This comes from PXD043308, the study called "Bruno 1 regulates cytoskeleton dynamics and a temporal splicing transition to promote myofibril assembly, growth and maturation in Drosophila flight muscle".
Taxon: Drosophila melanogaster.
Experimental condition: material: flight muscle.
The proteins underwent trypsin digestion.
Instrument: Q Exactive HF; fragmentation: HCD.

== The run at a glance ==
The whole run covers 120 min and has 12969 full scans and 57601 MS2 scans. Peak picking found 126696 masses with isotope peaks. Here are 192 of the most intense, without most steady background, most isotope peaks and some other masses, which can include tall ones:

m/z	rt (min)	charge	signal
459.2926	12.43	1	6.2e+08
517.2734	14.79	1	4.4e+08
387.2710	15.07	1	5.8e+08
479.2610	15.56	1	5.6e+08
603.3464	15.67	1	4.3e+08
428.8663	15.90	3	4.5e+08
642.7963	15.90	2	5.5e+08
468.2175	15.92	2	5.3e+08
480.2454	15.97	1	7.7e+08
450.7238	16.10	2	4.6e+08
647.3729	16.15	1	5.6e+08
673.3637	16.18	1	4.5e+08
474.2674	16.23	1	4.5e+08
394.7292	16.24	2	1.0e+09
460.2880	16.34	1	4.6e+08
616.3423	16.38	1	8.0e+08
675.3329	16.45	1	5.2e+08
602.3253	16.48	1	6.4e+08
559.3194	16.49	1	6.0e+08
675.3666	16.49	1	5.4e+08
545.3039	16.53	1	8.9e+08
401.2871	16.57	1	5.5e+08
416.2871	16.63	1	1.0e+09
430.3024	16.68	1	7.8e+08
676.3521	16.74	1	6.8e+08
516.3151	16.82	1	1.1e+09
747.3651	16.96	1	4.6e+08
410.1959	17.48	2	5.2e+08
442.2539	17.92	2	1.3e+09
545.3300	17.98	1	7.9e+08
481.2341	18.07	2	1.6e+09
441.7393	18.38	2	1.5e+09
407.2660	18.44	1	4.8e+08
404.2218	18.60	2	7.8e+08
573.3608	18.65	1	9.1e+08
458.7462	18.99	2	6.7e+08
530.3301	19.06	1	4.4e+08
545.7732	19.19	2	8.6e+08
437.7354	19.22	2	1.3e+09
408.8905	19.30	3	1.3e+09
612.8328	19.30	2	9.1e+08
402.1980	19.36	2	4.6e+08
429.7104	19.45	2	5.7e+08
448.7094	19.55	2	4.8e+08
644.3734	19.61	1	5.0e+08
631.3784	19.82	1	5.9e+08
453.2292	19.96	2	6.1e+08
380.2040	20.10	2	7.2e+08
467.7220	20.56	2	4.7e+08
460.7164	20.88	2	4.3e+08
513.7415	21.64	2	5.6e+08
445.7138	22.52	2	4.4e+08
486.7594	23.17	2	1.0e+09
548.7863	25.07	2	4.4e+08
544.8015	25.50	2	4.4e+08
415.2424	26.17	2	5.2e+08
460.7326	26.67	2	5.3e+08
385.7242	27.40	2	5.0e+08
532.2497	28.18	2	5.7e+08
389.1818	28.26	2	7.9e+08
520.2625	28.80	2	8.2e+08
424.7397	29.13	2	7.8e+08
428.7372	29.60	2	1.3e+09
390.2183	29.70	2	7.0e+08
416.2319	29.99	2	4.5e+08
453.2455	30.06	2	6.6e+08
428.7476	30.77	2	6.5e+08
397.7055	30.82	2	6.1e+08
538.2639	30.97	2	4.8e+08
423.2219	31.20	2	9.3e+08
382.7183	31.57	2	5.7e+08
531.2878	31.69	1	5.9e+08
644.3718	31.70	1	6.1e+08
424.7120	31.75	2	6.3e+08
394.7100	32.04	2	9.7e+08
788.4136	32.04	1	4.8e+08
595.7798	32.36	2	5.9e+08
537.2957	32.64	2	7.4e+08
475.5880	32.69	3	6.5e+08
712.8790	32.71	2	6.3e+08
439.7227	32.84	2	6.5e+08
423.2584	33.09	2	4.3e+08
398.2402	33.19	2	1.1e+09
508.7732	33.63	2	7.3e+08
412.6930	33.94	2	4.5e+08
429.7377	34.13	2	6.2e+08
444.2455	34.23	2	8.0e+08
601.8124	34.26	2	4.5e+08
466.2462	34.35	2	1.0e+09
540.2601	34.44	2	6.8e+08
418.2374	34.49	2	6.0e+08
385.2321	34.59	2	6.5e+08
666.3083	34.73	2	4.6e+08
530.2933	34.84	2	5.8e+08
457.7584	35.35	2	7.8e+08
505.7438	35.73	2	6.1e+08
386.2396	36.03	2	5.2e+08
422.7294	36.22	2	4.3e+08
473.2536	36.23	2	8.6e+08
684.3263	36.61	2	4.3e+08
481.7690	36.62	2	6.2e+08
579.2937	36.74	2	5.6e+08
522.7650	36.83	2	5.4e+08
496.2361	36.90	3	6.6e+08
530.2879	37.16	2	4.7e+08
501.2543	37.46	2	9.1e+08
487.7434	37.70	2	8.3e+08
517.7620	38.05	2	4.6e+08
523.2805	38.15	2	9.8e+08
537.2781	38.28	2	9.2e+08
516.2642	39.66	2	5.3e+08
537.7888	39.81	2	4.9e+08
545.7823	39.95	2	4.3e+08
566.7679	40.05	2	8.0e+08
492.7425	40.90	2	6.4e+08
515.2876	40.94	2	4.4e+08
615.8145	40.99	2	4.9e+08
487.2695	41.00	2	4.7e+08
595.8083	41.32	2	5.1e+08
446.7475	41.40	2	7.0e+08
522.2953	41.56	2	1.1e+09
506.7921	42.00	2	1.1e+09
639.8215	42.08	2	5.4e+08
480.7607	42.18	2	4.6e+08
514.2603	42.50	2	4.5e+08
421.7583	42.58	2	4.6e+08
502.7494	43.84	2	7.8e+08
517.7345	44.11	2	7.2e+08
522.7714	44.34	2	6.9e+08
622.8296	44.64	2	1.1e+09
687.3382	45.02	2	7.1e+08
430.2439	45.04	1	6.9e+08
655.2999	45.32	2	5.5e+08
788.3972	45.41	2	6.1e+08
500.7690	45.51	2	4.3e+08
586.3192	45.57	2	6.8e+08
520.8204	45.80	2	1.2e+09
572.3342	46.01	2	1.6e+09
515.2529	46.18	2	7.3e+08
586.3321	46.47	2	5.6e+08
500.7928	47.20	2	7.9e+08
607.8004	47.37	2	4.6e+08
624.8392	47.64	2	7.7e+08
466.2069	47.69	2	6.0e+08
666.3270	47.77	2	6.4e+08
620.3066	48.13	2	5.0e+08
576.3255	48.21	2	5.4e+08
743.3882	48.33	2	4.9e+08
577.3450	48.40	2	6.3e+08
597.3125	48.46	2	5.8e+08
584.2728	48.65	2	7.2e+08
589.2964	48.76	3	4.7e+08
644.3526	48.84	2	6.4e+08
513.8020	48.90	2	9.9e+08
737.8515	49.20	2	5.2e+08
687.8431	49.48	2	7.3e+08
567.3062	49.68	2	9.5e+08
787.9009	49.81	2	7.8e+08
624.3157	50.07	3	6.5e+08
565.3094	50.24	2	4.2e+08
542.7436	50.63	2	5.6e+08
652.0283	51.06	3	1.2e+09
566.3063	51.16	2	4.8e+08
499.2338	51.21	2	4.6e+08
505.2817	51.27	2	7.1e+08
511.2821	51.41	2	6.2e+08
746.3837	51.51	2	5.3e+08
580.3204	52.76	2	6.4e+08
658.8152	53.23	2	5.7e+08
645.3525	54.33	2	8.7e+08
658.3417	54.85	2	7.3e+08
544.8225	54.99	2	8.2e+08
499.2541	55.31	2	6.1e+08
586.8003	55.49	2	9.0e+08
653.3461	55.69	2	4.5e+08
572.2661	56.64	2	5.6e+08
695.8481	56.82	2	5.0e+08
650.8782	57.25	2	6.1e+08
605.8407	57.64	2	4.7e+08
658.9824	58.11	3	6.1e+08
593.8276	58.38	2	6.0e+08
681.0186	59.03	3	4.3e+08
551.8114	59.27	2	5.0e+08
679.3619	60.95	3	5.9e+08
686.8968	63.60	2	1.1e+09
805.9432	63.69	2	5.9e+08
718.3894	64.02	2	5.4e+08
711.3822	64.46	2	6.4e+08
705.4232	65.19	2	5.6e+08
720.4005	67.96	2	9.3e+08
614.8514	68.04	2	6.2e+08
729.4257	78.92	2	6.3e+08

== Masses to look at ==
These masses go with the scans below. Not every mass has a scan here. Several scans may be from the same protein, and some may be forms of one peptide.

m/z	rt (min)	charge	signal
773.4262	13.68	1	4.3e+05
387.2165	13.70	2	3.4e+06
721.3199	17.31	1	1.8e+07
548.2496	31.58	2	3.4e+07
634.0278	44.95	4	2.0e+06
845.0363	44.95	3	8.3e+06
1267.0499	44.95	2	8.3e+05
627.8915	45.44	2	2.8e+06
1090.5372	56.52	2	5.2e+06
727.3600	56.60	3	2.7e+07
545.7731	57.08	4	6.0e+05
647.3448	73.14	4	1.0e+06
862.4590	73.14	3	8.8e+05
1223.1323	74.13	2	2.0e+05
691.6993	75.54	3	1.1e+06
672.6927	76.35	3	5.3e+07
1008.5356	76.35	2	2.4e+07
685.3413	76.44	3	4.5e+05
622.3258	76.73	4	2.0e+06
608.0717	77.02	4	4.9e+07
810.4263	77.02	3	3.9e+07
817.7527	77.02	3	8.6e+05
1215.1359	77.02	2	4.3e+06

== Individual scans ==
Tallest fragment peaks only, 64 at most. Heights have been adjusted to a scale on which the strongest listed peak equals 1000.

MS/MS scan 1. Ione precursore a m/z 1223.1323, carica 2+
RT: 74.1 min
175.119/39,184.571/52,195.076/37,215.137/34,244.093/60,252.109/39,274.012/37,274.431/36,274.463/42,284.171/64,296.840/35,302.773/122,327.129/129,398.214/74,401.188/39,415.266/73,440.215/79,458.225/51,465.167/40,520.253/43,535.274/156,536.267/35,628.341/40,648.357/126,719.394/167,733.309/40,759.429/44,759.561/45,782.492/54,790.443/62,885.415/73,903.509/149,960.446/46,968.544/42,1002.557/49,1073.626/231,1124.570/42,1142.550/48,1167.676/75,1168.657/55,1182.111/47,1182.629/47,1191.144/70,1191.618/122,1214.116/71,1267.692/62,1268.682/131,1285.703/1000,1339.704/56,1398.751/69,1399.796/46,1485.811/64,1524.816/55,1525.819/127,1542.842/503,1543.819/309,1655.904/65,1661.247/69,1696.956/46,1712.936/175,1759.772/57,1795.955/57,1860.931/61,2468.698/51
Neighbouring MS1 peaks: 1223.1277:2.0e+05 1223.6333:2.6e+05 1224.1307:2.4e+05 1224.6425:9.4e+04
Assignments:
ion	m/z
y12+	1285.703
y15+	1542.842
y10+	1073.626
y17+	1712.936
y6+	719.394
y4+	535.274
y8+	903.509
y12-NH3+	1268.682
b4-H2O+	327.129
y15-NH3+	1525.819
y5+	648.357
b5-H2O+	440.215
y3+	398.214
b9-H2O+	885.415
precursor-H2O++	1214.116
y16+	1655.904
y14+	1485.811
y2+	284.171
y12-H2O+	1267.692
y7+	790.443
b3+	244.093
y15-H2O+	1524.816
b5+	458.225
b12-H2O+	1142.550
b10+	960.446
b7+	733.309
internal HN	252.109
internal TL	215.137
Suggested sequence: DGATLQM(ox)GIGSIPDAVLAALHNHK, 99%
From: GM14349p (anon-WO0153538.36, Q9VAC1)

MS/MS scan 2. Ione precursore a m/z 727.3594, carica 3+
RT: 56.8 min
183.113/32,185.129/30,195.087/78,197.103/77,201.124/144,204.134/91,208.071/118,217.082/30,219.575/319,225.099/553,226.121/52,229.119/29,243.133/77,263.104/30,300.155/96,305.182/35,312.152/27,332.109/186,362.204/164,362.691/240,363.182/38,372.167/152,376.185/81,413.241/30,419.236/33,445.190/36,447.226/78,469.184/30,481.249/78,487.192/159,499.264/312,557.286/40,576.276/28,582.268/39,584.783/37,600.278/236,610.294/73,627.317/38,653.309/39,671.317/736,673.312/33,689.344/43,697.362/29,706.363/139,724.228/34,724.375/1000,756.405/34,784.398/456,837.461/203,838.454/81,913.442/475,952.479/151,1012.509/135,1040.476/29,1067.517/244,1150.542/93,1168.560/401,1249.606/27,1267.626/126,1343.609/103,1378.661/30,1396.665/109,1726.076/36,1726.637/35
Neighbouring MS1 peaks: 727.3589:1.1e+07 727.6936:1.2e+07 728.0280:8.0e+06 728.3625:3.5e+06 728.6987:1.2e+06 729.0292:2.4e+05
Assignments:
ion	m/z
y7+	724.375
b6+	671.317
b2+	225.099
b8+	913.442
b7+	784.398
y11+	1168.560
y5+	499.264
y10+	1067.517
y7++	362.691
b5+	600.278
y8+	837.461
internal TDD	332.109
y4+	362.204
b4+	487.192
b3+	372.167
y9+	952.479
internal VT	201.124
y7-H2O+	706.363
b9+	1012.509
y12+	1267.626
y13+	1396.665
b12+	1343.609
internal DLA	300.155
y11-H2O+	1150.542
y2+	204.134
internal FDL	376.185
internal FDLA	447.226
internal HG	195.087
y5-H2O+	481.249
internal IE	243.133
a2+	197.103
y6-NH3+	610.294
internal PQ	226.121
b10++	557.286
b6-H2O+	653.309
b5-H2O+	582.268
y6+	627.317
y11++	584.783
internal EVTD	445.190
y3+	305.182
a7+	756.405
y8++	419.236
internal VT-H2O	183.113
y13-H2O+	1378.661
internal LA	185.129
b4-H2O+	469.184
internal DLAI	413.241
internal TD	217.082
internal FD	263.104
internal DL	229.119
y11-NH3++	576.276
y12-H2O+	1249.606
Suggested sequence: SHFDLAIEVTDDLPQHGTGK, 99%
From: GM14349p (anon-WO0153538.36, Q9VAC1)

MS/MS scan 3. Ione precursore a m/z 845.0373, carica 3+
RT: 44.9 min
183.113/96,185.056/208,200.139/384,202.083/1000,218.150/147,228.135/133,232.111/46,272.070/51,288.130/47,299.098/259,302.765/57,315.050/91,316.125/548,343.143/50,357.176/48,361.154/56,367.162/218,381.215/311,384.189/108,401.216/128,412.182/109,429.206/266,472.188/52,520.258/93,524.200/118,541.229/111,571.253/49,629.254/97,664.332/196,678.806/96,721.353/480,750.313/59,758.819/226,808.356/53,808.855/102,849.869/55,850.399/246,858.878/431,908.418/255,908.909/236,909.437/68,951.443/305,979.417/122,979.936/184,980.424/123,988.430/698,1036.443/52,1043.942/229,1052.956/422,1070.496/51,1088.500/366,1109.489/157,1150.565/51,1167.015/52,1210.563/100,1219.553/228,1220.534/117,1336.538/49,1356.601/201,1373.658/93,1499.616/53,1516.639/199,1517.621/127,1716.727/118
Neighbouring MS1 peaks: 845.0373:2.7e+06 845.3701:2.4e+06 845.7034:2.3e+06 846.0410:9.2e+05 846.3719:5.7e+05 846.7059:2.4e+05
Assignments:
ion	m/z
b2+	202.083
y17++	988.430
b3+	316.125
y7+	721.353
y15++	858.878
y18++	1052.956
y2-H2O+	200.139
y10+	1088.500
y3+	381.215
y9+	951.443
b4+	429.206
b3-NH3+	299.098
y16++	908.418
y8+	850.399
y18-H2O++	1043.942
y11+	1219.553
y13++	758.819
b2-NH3+	185.056
y12+	1356.601
y13+	1516.639
y6+	664.332
y19++	1109.489
y2+	218.150
internal NL	228.135
a4+	401.216
y17-H2O++	979.417
y15+	1716.727
b5-NH3+	541.229
b4-NH3+	412.182
y14++ isotope	808.855
y12++	678.806
y13-NH3++	750.313
internal C(cam)VT	361.154
y15-H2O++	849.869
y14++	808.356
y13-NH3+	1499.616
y10-H2O+	1070.496
internal C(cam)VT-H2O	343.143
internal NLE	357.176
a3+	288.130
Suggested sequence: SNNLEC(cam)VTVC(cam)HMHTEGPGEYAK, 99%
From: GM14349p (anon-WO0153538.36, Q9VAC1)

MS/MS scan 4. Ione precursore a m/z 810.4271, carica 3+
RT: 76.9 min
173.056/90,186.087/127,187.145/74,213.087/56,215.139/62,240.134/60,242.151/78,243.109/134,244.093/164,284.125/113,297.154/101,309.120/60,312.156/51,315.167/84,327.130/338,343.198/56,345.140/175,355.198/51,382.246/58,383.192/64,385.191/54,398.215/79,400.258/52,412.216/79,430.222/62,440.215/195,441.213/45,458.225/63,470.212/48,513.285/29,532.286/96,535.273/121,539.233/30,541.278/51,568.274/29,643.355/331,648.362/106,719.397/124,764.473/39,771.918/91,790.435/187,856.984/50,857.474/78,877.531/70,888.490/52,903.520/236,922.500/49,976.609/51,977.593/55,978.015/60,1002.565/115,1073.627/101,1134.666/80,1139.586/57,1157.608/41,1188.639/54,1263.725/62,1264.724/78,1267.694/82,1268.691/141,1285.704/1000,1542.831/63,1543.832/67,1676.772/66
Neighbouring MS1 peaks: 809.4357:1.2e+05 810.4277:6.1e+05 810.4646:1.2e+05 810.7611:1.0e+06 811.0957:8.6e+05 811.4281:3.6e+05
Compared with scan 1, the neutral mass is about 15.99 Da lighter. Recurring here: scan 1's y4+, y5+, y6+, y7+, y8+, y10+, y12+ and y15+.
Assignments:
ion	m/z
y12+	1285.704
b4-H2O+	327.130
y12++	643.355
y8+	903.520
b5-H2O+	440.215
y7+	790.435
b4+	345.140
b3+	244.093
y12-NH3+	1268.691
y6+	719.397
y4+	535.273
internal PDA	284.125
y5+	648.362
y10+	1073.627
y15++	771.918
b2+	173.056
internal GIGS	315.167
y12-H2O+	1267.694
y3+	398.215
internal LQ	242.151
internal TL-CO	187.145
y15+ isotope	1543.832
internal PDAV	383.192
y15+	1542.831
b5+	458.225
internal TL	215.139
y19-NH3++	978.015
internal TLQ	343.198
internal PD	213.087
y11+	1188.639
internal GSIP	355.198
y17++	856.984
y18++	922.500
y23++	1157.608
b6-H2O+	568.274
Suggested sequence: DGATLQMGIGSIPDAVLAALHNHK, 99%
From: GM14349p (anon-WO0153538.36, Q9VAC1)

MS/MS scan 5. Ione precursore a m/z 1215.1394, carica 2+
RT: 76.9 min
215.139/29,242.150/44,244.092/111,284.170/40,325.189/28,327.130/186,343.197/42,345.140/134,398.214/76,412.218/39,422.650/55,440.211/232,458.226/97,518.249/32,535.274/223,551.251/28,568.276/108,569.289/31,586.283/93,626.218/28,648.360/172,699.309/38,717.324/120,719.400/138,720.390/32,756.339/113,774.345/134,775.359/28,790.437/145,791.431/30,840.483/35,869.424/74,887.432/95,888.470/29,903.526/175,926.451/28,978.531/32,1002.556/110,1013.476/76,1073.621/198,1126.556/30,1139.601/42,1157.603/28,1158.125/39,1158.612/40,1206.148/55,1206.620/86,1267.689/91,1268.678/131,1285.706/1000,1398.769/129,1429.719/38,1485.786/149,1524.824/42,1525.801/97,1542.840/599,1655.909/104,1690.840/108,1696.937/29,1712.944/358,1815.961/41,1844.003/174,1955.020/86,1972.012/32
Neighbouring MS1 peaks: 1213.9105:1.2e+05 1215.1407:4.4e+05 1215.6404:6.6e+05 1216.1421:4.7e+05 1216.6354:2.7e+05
Same neutral mass as scan 4, at another charge and at about the same time. Shared peaks include that scan's y5+, y6+, y7+, y8+, y10+, y12+, y15+ and y23++.
Assignments:
ion	m/z
y12+	1285.706
y15+	1542.840
y17+	1712.944
b5-H2O+	440.211
y4+	535.274
y10+	1073.621
b4-H2O+	327.130
y8+	903.526
y18+	1844.003
y5+	648.360
y7+	790.437
y6+	719.400
b8+	774.345
b4+	345.140
y12-NH3+	1268.678
y13+	1398.769
b7+	717.324
b8-H2O+	756.339
b3+	244.092
b6-H2O+	568.276
y16+	1655.909
y15-NH3+	1525.801
b5+	458.226
b9+	887.432
b6+	586.283
y12-H2O+	1267.689
precursor-NH3++	1206.620
y19-NH3+	1955.020
y3+	398.214
b11-H2O+	1013.476
b9-H2O+	869.424
precursor-H2O++	1206.148
internal LQ	242.150
internal TLQ	343.197
y15-H2O+	1524.824
y2+	284.170
b7-H2O+	699.309
y19+	1972.012
y4-NH3+	518.249
b12-H2O+	1126.556
internal TL	215.139
y23++	1157.603
b10-H2O+	926.451
internal TLQ-H2O	325.189
Suggested sequence: DGATLQMGIGSIPDAVLAALHNHK, 99%
From: GM14349p (anon-WO0153538.36, Q9VAC1)

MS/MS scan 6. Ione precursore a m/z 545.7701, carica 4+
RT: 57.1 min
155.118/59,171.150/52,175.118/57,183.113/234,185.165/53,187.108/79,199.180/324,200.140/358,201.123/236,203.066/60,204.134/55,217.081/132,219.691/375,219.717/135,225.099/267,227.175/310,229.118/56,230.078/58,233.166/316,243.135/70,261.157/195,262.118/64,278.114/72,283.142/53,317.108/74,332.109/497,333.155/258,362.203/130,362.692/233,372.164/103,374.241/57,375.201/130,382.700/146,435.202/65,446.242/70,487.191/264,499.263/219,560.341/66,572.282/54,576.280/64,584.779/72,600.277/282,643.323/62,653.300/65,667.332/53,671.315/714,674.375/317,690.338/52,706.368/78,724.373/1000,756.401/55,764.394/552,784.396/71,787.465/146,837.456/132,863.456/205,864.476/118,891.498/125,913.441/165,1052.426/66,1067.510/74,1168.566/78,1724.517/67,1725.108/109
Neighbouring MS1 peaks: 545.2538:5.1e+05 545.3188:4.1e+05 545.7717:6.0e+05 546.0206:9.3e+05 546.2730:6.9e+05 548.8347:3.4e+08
Same neutral mass as scan 2, in a different charge state and at about the same time. The peaks in common include scan 2's y4+, y5+, y7+, y7++, y8+, y10+, y11+ and y11++.
Assignments:
ion	m/z
y7+	724.373
b6+	671.315
internal TDD	332.109
b5+	600.277
b2+	225.099
b4+	487.191
y7++	362.692
y5+	499.263
b8+	913.441
y8+	837.456
y4+	362.203
b3+	372.164
y2-NH3+	187.108
y11+	1168.566
y7-H2O+	706.368
y10+	1067.510
y11++	584.779
b7+	784.396
b6-H2O+	653.300
a6+	643.323
a7+	756.401
y2+	204.134
a5+	572.282
Suggested sequence: SHFDLAIEVTDDLPQHGTGK, 99%
From: GM14349p (anon-WO0153538.36, Q9VAC1)

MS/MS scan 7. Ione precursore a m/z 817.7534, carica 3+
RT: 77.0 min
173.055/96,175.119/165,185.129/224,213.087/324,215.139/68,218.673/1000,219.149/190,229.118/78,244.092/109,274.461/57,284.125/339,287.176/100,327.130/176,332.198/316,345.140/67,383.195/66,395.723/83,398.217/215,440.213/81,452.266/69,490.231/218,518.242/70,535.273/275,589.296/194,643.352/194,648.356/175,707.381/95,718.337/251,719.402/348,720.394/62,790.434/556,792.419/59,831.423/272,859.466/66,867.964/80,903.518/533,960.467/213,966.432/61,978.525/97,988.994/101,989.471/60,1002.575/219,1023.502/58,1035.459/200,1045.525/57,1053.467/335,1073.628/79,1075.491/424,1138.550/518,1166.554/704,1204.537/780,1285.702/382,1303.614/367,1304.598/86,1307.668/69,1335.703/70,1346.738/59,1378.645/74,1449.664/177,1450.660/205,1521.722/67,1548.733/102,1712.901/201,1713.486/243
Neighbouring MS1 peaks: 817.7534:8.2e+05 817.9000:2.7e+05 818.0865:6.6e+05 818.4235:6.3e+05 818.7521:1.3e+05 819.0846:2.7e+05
Assignments: nothing assigned
Suggested sequence: none found

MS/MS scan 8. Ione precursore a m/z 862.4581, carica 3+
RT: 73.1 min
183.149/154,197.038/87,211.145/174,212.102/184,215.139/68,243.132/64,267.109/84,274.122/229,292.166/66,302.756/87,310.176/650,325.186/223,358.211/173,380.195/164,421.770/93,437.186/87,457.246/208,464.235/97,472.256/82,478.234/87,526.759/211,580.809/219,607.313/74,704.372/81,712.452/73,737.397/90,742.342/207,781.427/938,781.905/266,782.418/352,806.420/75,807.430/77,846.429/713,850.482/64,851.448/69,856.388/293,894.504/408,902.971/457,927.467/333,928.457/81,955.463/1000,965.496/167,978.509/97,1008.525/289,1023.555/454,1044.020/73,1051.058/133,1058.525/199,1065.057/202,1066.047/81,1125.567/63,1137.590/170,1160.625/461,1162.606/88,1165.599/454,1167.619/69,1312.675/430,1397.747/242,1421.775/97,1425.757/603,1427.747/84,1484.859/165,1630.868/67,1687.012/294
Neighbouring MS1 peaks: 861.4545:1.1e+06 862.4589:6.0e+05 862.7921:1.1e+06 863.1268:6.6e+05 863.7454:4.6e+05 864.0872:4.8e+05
Assignments:
ion	m/z
b10+	955.463
y6+	781.427
b16++	846.429
y2+	310.176
b14+	1425.757
y9+	1160.625
b17++	902.971
y8+	1023.555
b12+	1165.599
b13+	1312.675
y7+	894.504
a10+	927.467
b9+	856.388
b19++	1008.525
b15++	781.905
a14+	1397.747
internal IPN	325.186
y9++	580.809
b11++	526.759
y3+	457.246
b8+	742.342
b20++	1065.057
internal PN	212.102
internal PI	211.145
internal PIF	358.211
internal LHE	380.195
internal PI-CO	183.149
internal PIFLHE	737.397
b10++	478.234
internal HE	267.109
internal PNLF	472.256
b14-H2O++	704.372
y13-NH3++	807.430
internal EI-CO	215.139
y2-H2O+	292.166
internal EI	243.132
Suggested sequence: AVADGRGDNVPIFLHEIPNLFYK, 99%
From: GM14349p (anon-WO0153538.36, Q9VAC1)

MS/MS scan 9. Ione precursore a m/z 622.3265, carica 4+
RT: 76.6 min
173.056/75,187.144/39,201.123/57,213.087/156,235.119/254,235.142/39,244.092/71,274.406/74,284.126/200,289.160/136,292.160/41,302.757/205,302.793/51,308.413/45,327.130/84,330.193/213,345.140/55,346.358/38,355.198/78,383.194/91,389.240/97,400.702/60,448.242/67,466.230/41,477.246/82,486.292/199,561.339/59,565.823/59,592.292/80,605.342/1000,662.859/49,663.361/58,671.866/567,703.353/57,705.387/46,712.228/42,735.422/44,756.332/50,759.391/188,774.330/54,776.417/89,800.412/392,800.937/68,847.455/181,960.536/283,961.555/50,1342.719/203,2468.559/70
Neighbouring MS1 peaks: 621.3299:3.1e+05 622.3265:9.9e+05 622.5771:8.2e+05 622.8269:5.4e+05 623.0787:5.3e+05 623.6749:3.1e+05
Assignments:
ion	m/z
y12++	671.866
y8+	960.536
y12+	1342.719
internal PDA	284.126
y6-NH3+	759.391
y7+	847.455
internal PDAV	383.194
y6+	776.417
b4-H2O+	327.130
y4+	592.292
internal GSIP	355.198
b2+	173.056
b3+	244.092
y12+++	448.242
y10++	565.823
y12-NH3++	663.361
b4+	345.140
b8+	774.330
b8-H2O+	756.332
y12-H2O++	662.859
y5+	705.387
Suggested sequence: DGATLQMGIGSIPDAVLAALHNH(cam)K, 15% or DGATLQMGIGSIPDAVLAALH(cam)NHK, 15%
From: GM14349p (anon-WO0153538.36, Q9VAC1), if the peptide is right

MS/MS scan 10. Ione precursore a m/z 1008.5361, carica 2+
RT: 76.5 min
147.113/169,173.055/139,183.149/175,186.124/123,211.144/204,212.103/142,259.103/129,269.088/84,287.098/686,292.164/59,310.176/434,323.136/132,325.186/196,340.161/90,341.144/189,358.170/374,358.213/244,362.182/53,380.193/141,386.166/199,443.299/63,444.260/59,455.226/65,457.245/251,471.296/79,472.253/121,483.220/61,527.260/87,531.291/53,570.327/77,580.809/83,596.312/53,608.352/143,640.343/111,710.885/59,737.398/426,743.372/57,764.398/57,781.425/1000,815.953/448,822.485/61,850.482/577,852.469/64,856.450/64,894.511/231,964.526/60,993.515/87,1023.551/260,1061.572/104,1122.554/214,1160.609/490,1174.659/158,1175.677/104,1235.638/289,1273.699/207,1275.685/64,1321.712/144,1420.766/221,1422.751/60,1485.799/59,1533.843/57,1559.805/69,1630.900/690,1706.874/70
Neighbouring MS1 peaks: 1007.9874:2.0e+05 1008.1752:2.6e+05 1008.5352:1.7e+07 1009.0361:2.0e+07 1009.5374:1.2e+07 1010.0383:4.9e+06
Relative to scan 8, the neutral mass is about 569.29 Da lighter. Recurring here: scan 8's y2+, y3+, y6+, y7+, y8+, y9+ and y9++. Moved by the same mass: scan 8's b9+ to 287.098 (b3+ here), b10+ to 386.166 (b4+ here), b13+ to 743.372 (b7+ here), b14+ to 856.450 (b8+ here).
Assignments:
ion	m/z
y6+	781.425
y13+	1630.900
b3+	287.098
y9+	1160.609
y13++	815.953
y2+	310.176
internal PIFLHE	737.398
a4+	358.170
b11+	1235.638
y8+	1023.551
y3+	457.245
internal PIF	358.213
y7+	894.511
y11+	1420.766
b10+	1122.554
y10+	1273.699
internal PI	211.144
b4+	386.166
internal IPN	325.186
internal PI-CO	183.149
y1+	147.113
internal PIFLH	608.352
internal PN	212.103
internal LHE	380.193
b2+	173.055
a3+	259.103
internal PNLF	472.253
b9+	993.515
internal FLHE	527.260
b3-H2O+	269.088
y9++	580.809
internal PIFL	471.296
y4+	570.327
a5+	455.226
b8+	856.450
b5+	483.220
y2-H2O+	292.164
y11++	710.885
y12+	1533.843
y6-NH3+	764.398
b7+	743.372
internal LHE-H2O	362.182
Suggested sequence: GDNVPIFLHEIPNLFYK, 99%
From: GM14349p (anon-WO0153538.36, Q9VAC1)

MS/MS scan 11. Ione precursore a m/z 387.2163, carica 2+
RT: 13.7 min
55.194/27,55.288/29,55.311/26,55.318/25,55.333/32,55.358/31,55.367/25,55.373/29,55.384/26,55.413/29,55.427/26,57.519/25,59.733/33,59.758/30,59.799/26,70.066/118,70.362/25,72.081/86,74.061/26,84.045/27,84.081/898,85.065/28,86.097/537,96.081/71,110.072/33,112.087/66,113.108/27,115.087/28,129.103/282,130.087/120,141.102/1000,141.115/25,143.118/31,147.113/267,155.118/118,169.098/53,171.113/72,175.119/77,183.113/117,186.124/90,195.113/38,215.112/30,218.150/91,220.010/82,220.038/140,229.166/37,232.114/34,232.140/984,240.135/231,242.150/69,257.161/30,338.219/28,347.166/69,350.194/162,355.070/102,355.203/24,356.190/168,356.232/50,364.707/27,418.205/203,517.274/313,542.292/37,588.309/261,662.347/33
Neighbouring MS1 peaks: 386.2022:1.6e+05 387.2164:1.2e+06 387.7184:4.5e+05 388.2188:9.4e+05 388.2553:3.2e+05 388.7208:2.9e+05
Assignments:
ion	m/z
y2+	232.140
y5+	517.274
y6+	588.309
b2-NH3+	240.135
y4+	418.205
imm(V)	72.081
y1+	175.119
y3+	347.166
internal AVA	242.150
imm(R-NH3)	112.087
b3+	356.232
a2+	229.166
b5+	542.292
y2-NH3+	215.112
b2+	257.161
b3-H2O+	338.219
Suggested sequence: K(cam)AVADGR, 85% or (cam)-KAVADGR, 5%
From: GM14349p (anon-WO0153538.36, Q9VAC1)

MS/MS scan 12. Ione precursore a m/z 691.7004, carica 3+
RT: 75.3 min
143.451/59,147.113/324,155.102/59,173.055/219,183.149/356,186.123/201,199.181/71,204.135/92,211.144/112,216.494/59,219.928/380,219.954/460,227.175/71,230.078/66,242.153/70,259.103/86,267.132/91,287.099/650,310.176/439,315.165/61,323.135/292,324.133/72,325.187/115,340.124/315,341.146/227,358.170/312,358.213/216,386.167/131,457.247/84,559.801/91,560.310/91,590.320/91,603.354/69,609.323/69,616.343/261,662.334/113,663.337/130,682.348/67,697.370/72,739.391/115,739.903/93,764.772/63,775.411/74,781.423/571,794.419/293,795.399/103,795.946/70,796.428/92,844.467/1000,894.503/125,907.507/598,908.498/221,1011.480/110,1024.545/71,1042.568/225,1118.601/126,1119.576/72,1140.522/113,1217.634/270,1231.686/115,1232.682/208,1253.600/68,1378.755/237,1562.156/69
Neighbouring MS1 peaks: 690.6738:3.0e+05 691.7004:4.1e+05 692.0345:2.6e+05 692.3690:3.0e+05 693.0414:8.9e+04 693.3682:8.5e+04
Relative to scan 10, the neutral mass is about 57.02 Da heavier. The peaks in common include scan 10's b2+, b3+, b4+, y1+, y2+, y3+, y6+ and y7+. Moved by the same mass, divided by the ion's charge: that scan's y9+ to 1217.634, y9++ to 609.323, y11++ to 739.391, y13++ to 844.467.
Assignments:
ion	m/z
y13++	844.467
b3+	287.099
y6+	781.423
y2+	310.176
y1+	147.113
a4+	358.170
internal PIFLH(cam)E	794.419
y9+	1217.634
b2+	173.055
internal PIF	358.213
b4+	386.167
y7+	894.503
y11++	739.391
internal IPN	325.187
a3+	259.103
y3+	457.247
y12++	795.946
y9++	609.323
Suggested sequence: GDNVPIFLH(cam)EIPNLFYK, 50% or GDNVPIFLHE(cam)IPNLFYK, 20%
From: GM14349p (anon-WO0153538.36, Q9VAC1), if the peptide is right

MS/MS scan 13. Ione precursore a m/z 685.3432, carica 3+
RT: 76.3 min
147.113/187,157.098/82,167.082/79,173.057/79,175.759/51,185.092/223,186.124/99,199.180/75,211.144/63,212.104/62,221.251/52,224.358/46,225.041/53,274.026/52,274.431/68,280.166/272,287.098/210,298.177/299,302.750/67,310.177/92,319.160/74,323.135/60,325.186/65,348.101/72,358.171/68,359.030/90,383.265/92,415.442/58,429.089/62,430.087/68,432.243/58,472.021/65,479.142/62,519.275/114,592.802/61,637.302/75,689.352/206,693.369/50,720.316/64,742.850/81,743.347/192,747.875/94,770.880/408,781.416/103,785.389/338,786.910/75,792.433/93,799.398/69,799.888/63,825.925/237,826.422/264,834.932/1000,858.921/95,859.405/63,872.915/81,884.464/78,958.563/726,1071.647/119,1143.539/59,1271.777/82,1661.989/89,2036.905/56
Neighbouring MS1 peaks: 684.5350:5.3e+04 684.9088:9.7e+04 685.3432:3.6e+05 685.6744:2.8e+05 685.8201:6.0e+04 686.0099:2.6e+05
Relative to scan 10, the neutral mass is about 37.95 Da heavier. Shared peaks include scan 10's b2+, b3+, y1+, y2+ and y6+. Shifted by that mass, divided by the ion's charge: scan 10's y13++ to 834.932.
Assignments:
ion	m/z
y13++	834.932
y13-NH3++	826.422
y13-H2O++	825.925
b3+	287.098
y1+	147.113
y6+	781.416
y2+	310.177
b13++	742.850
b2+	173.057
y14++	884.464
b11++	637.302
b14++	799.398
internal IPN	325.186
Suggested sequence: GDNVPIFLHEIPNLFYK and a potassium ion in place of a proton (+37.956 Da), position not fixed by the fragments, 90%
From: GM14349p (anon-WO0153538.36, Q9VAC1)

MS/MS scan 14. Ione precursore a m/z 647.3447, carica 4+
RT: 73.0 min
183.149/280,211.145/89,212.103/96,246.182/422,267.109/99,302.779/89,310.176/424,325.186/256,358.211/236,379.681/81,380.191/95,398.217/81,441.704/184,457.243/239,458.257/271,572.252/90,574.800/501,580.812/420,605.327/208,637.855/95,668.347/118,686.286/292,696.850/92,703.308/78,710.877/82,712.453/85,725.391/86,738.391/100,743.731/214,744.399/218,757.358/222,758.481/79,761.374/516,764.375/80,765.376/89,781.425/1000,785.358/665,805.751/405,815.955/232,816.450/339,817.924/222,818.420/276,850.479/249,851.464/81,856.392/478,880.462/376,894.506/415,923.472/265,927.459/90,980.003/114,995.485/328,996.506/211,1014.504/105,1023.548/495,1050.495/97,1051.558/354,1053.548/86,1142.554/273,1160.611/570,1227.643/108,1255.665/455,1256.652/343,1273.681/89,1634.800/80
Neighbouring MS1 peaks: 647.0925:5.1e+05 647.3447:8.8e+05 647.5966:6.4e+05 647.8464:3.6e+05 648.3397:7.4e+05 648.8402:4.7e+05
Assignments:
ion	m/z
y6+	781.425
y9+	1160.611
y8+	1023.548
b9+	856.392
y10-H2O+	1255.665
y2+	310.176
y9++	580.812
y7+	894.506
y21+++	805.751
y10-NH3+	1256.652
y13++ isotope	816.450
internal IPN	325.186
y3+	457.243
internal PIF	358.211
y13++	815.955
y19+++	743.731
y16++	980.003
internal LHE	380.191
y10+	1273.681
y11++	710.877
internal FLH	398.217
Suggested sequence: AVADGRGDNVPIFLHEIPNLFYK picked at isotope +1, 99%
From: GM14349p (anon-WO0153538.36, Q9VAC1)

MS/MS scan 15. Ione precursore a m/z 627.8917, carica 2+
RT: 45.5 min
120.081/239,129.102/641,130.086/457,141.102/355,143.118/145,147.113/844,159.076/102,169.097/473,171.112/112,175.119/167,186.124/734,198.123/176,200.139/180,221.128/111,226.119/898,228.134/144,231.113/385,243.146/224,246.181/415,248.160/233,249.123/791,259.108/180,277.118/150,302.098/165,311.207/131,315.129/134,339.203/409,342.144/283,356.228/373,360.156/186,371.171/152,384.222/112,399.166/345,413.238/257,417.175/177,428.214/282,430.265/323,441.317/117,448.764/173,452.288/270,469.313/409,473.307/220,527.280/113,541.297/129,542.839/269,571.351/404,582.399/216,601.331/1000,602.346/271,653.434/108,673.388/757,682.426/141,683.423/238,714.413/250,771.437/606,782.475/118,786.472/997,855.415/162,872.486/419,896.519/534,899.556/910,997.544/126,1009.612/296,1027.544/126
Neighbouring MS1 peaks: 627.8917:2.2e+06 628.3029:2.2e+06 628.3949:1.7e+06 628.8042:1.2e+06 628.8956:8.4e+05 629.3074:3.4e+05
Assignments:
ion	m/z
y7+	786.472
y8+	899.556
y1+	147.113
y6+	673.388
y1-H2O+	129.102
b8+	896.519
y1-NH3+	130.086
y2+	246.181
b3-NH3+	339.203
b4+	469.313
y10++	571.351
b3+	356.228
b9+	1009.612
internal IAEN	428.214
y5+	602.346
b4-NH3+	452.288
y9++	542.839
internal GK(cam)	243.146
y4+	473.307
b5+	582.399
internal NL-CO	200.139
b8++	448.764
a2+	143.118
internal NL	228.134
internal AEN	315.129
b7+	782.475
a4+	441.317
b2+	171.112
b6+	653.434
Suggested sequence: IGK(cam)LIAENLVK, 60% or (cam)-IGKLIAENLVK, 15%
From: GM14349p (anon-WO0153538.36, Q9VAC1), if the peptide is right

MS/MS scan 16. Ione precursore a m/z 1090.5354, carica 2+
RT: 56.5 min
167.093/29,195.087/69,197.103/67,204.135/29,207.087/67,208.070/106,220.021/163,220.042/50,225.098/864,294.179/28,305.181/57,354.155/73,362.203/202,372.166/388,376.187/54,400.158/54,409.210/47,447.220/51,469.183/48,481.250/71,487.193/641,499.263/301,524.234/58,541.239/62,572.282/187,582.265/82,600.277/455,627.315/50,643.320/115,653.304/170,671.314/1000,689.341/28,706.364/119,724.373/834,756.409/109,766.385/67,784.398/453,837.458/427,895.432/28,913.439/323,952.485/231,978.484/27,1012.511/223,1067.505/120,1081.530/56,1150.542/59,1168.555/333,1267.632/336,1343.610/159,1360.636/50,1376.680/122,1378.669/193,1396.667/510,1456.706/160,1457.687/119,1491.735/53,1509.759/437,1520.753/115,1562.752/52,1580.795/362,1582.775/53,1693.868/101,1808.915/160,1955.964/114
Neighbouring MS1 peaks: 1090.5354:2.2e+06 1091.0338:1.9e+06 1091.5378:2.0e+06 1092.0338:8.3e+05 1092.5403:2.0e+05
The same neutral mass as scan 2, at another charge and at about the same time. The peaks in common include that scan's y6+, y7+, y8+, y9+, y10+, y11+, y12+ and y13+.
Assignments:
ion	m/z
b6+	671.314
b2+	225.098
y7+	724.373
b4+	487.193
y13+	1396.667
b5+	600.277
b7+	784.398
y14+	1509.759
y8+	837.458
b3+	372.166
y15+	1580.795
y12+	1267.632
y11+	1168.555
b8+	913.439
y5+	499.263
y9+	952.485
b9+	1012.511
y4+	362.203
y13-H2O+	1378.669
a5+	572.282
b6-H2O+	653.304
b13+	1456.706
y17+	1808.915
b12+	1343.610
y10+	1067.505
y7-H2O+	706.364
a6+	643.320
y18+	1955.964
y16+	1693.868
b5-H2O+	582.265
b3-H2O+	354.155
y5-H2O+	481.250
internal HG	195.087
a2+	197.103
b7-H2O+	766.385
b2-H2O+	207.087
y11-H2O+	1150.542
y3+	305.181
precursor-H2O++	1081.530
internal HFD	400.158
internal FDL	376.187
y14-H2O+	1491.735
internal FDLA	447.220
y6+	627.315
b4-H2O+	469.183
internal HG-CO	167.093
y2+	204.135
b8-H2O+	895.432
y18++	978.484
Suggested sequence: SHFDLAIEVTDDLPQHGTGK, 99%
From: GM14349p (anon-WO0153538.36, Q9VAC1)

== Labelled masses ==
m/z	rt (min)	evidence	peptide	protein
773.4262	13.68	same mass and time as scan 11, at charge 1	K(cam)AVADGR (site uncertain)	GM14349p (Q9VAC1)
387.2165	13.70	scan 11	K(cam)AVADGR (site uncertain)	GM14349p (Q9VAC1)
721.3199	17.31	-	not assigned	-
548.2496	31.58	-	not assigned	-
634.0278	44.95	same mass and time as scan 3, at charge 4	SNNLEC(cam)VTVC(cam)HMHTEGPGEYAK	GM14349p (Q9VAC1)
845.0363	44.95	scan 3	SNNLEC(cam)VTVC(cam)HMHTEGPGEYAK	GM14349p (Q9VAC1)
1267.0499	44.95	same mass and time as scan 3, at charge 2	SNNLEC(cam)VTVC(cam)HMHTEGPGEYAK	GM14349p (Q9VAC1)
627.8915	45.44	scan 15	IGK(cam)LIAENLVK (uncertain)	GM14349p (Q9VAC1), if the peptide is right
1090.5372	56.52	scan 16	SHFDLAIEVTDDLPQHGTGK	GM14349p (Q9VAC1)
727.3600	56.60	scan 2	SHFDLAIEVTDDLPQHGTGK	GM14349p (Q9VAC1)
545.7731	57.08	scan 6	SHFDLAIEVTDDLPQHGTGK	GM14349p (Q9VAC1)
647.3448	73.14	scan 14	AVADGRGDNVPIFLHEIPNLFYK picked at isotope +1	GM14349p (Q9VAC1)
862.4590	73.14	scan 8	AVADGRGDNVPIFLHEIPNLFYK	GM14349p (Q9VAC1)
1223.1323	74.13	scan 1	DGATLQM(ox)GIGSIPDAVLAALHNHK	GM14349p (Q9VAC1)
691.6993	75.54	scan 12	GDNVPIFLH(cam)EIPNLFYK (uncertain)	GM14349p (Q9VAC1), if the peptide is right
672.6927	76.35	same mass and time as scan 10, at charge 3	GDNVPIFLHEIPNLFYK	GM14349p (Q9VAC1)
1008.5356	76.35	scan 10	GDNVPIFLHEIPNLFYK	GM14349p (Q9VAC1)
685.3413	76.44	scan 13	GDNVPIFLHEIPNLFYK and a potassium ion in place of a proton (+37.956 Da), position not fixed by the fragments	GM14349p (Q9VAC1)
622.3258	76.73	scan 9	DGATLQMGIGSIPDAVLAALHNH(cam)K (only a guess)	GM14349p (Q9VAC1), if the peptide is right
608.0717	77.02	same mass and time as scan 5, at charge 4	DGATLQMGIGSIPDAVLAALHNHK	GM14349p (Q9VAC1)
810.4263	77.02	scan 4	DGATLQMGIGSIPDAVLAALHNHK	GM14349p (Q9VAC1)
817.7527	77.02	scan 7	not assigned	-
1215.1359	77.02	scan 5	DGATLQMGIGSIPDAVLAALHNHK	GM14349p (Q9VAC1)

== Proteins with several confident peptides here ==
- Scans 1, 2, 3, 4, 5, 6, 8, 10, 11, 13, 14 and 16: 6 peptides of GM14349p (anon-WO0153538.36, Q9VAC1). These scans cover residues 86-107, 127-150, 210-229 and 248-271 of its 477 residues. Scans 9, 12 and 15 may belong here too.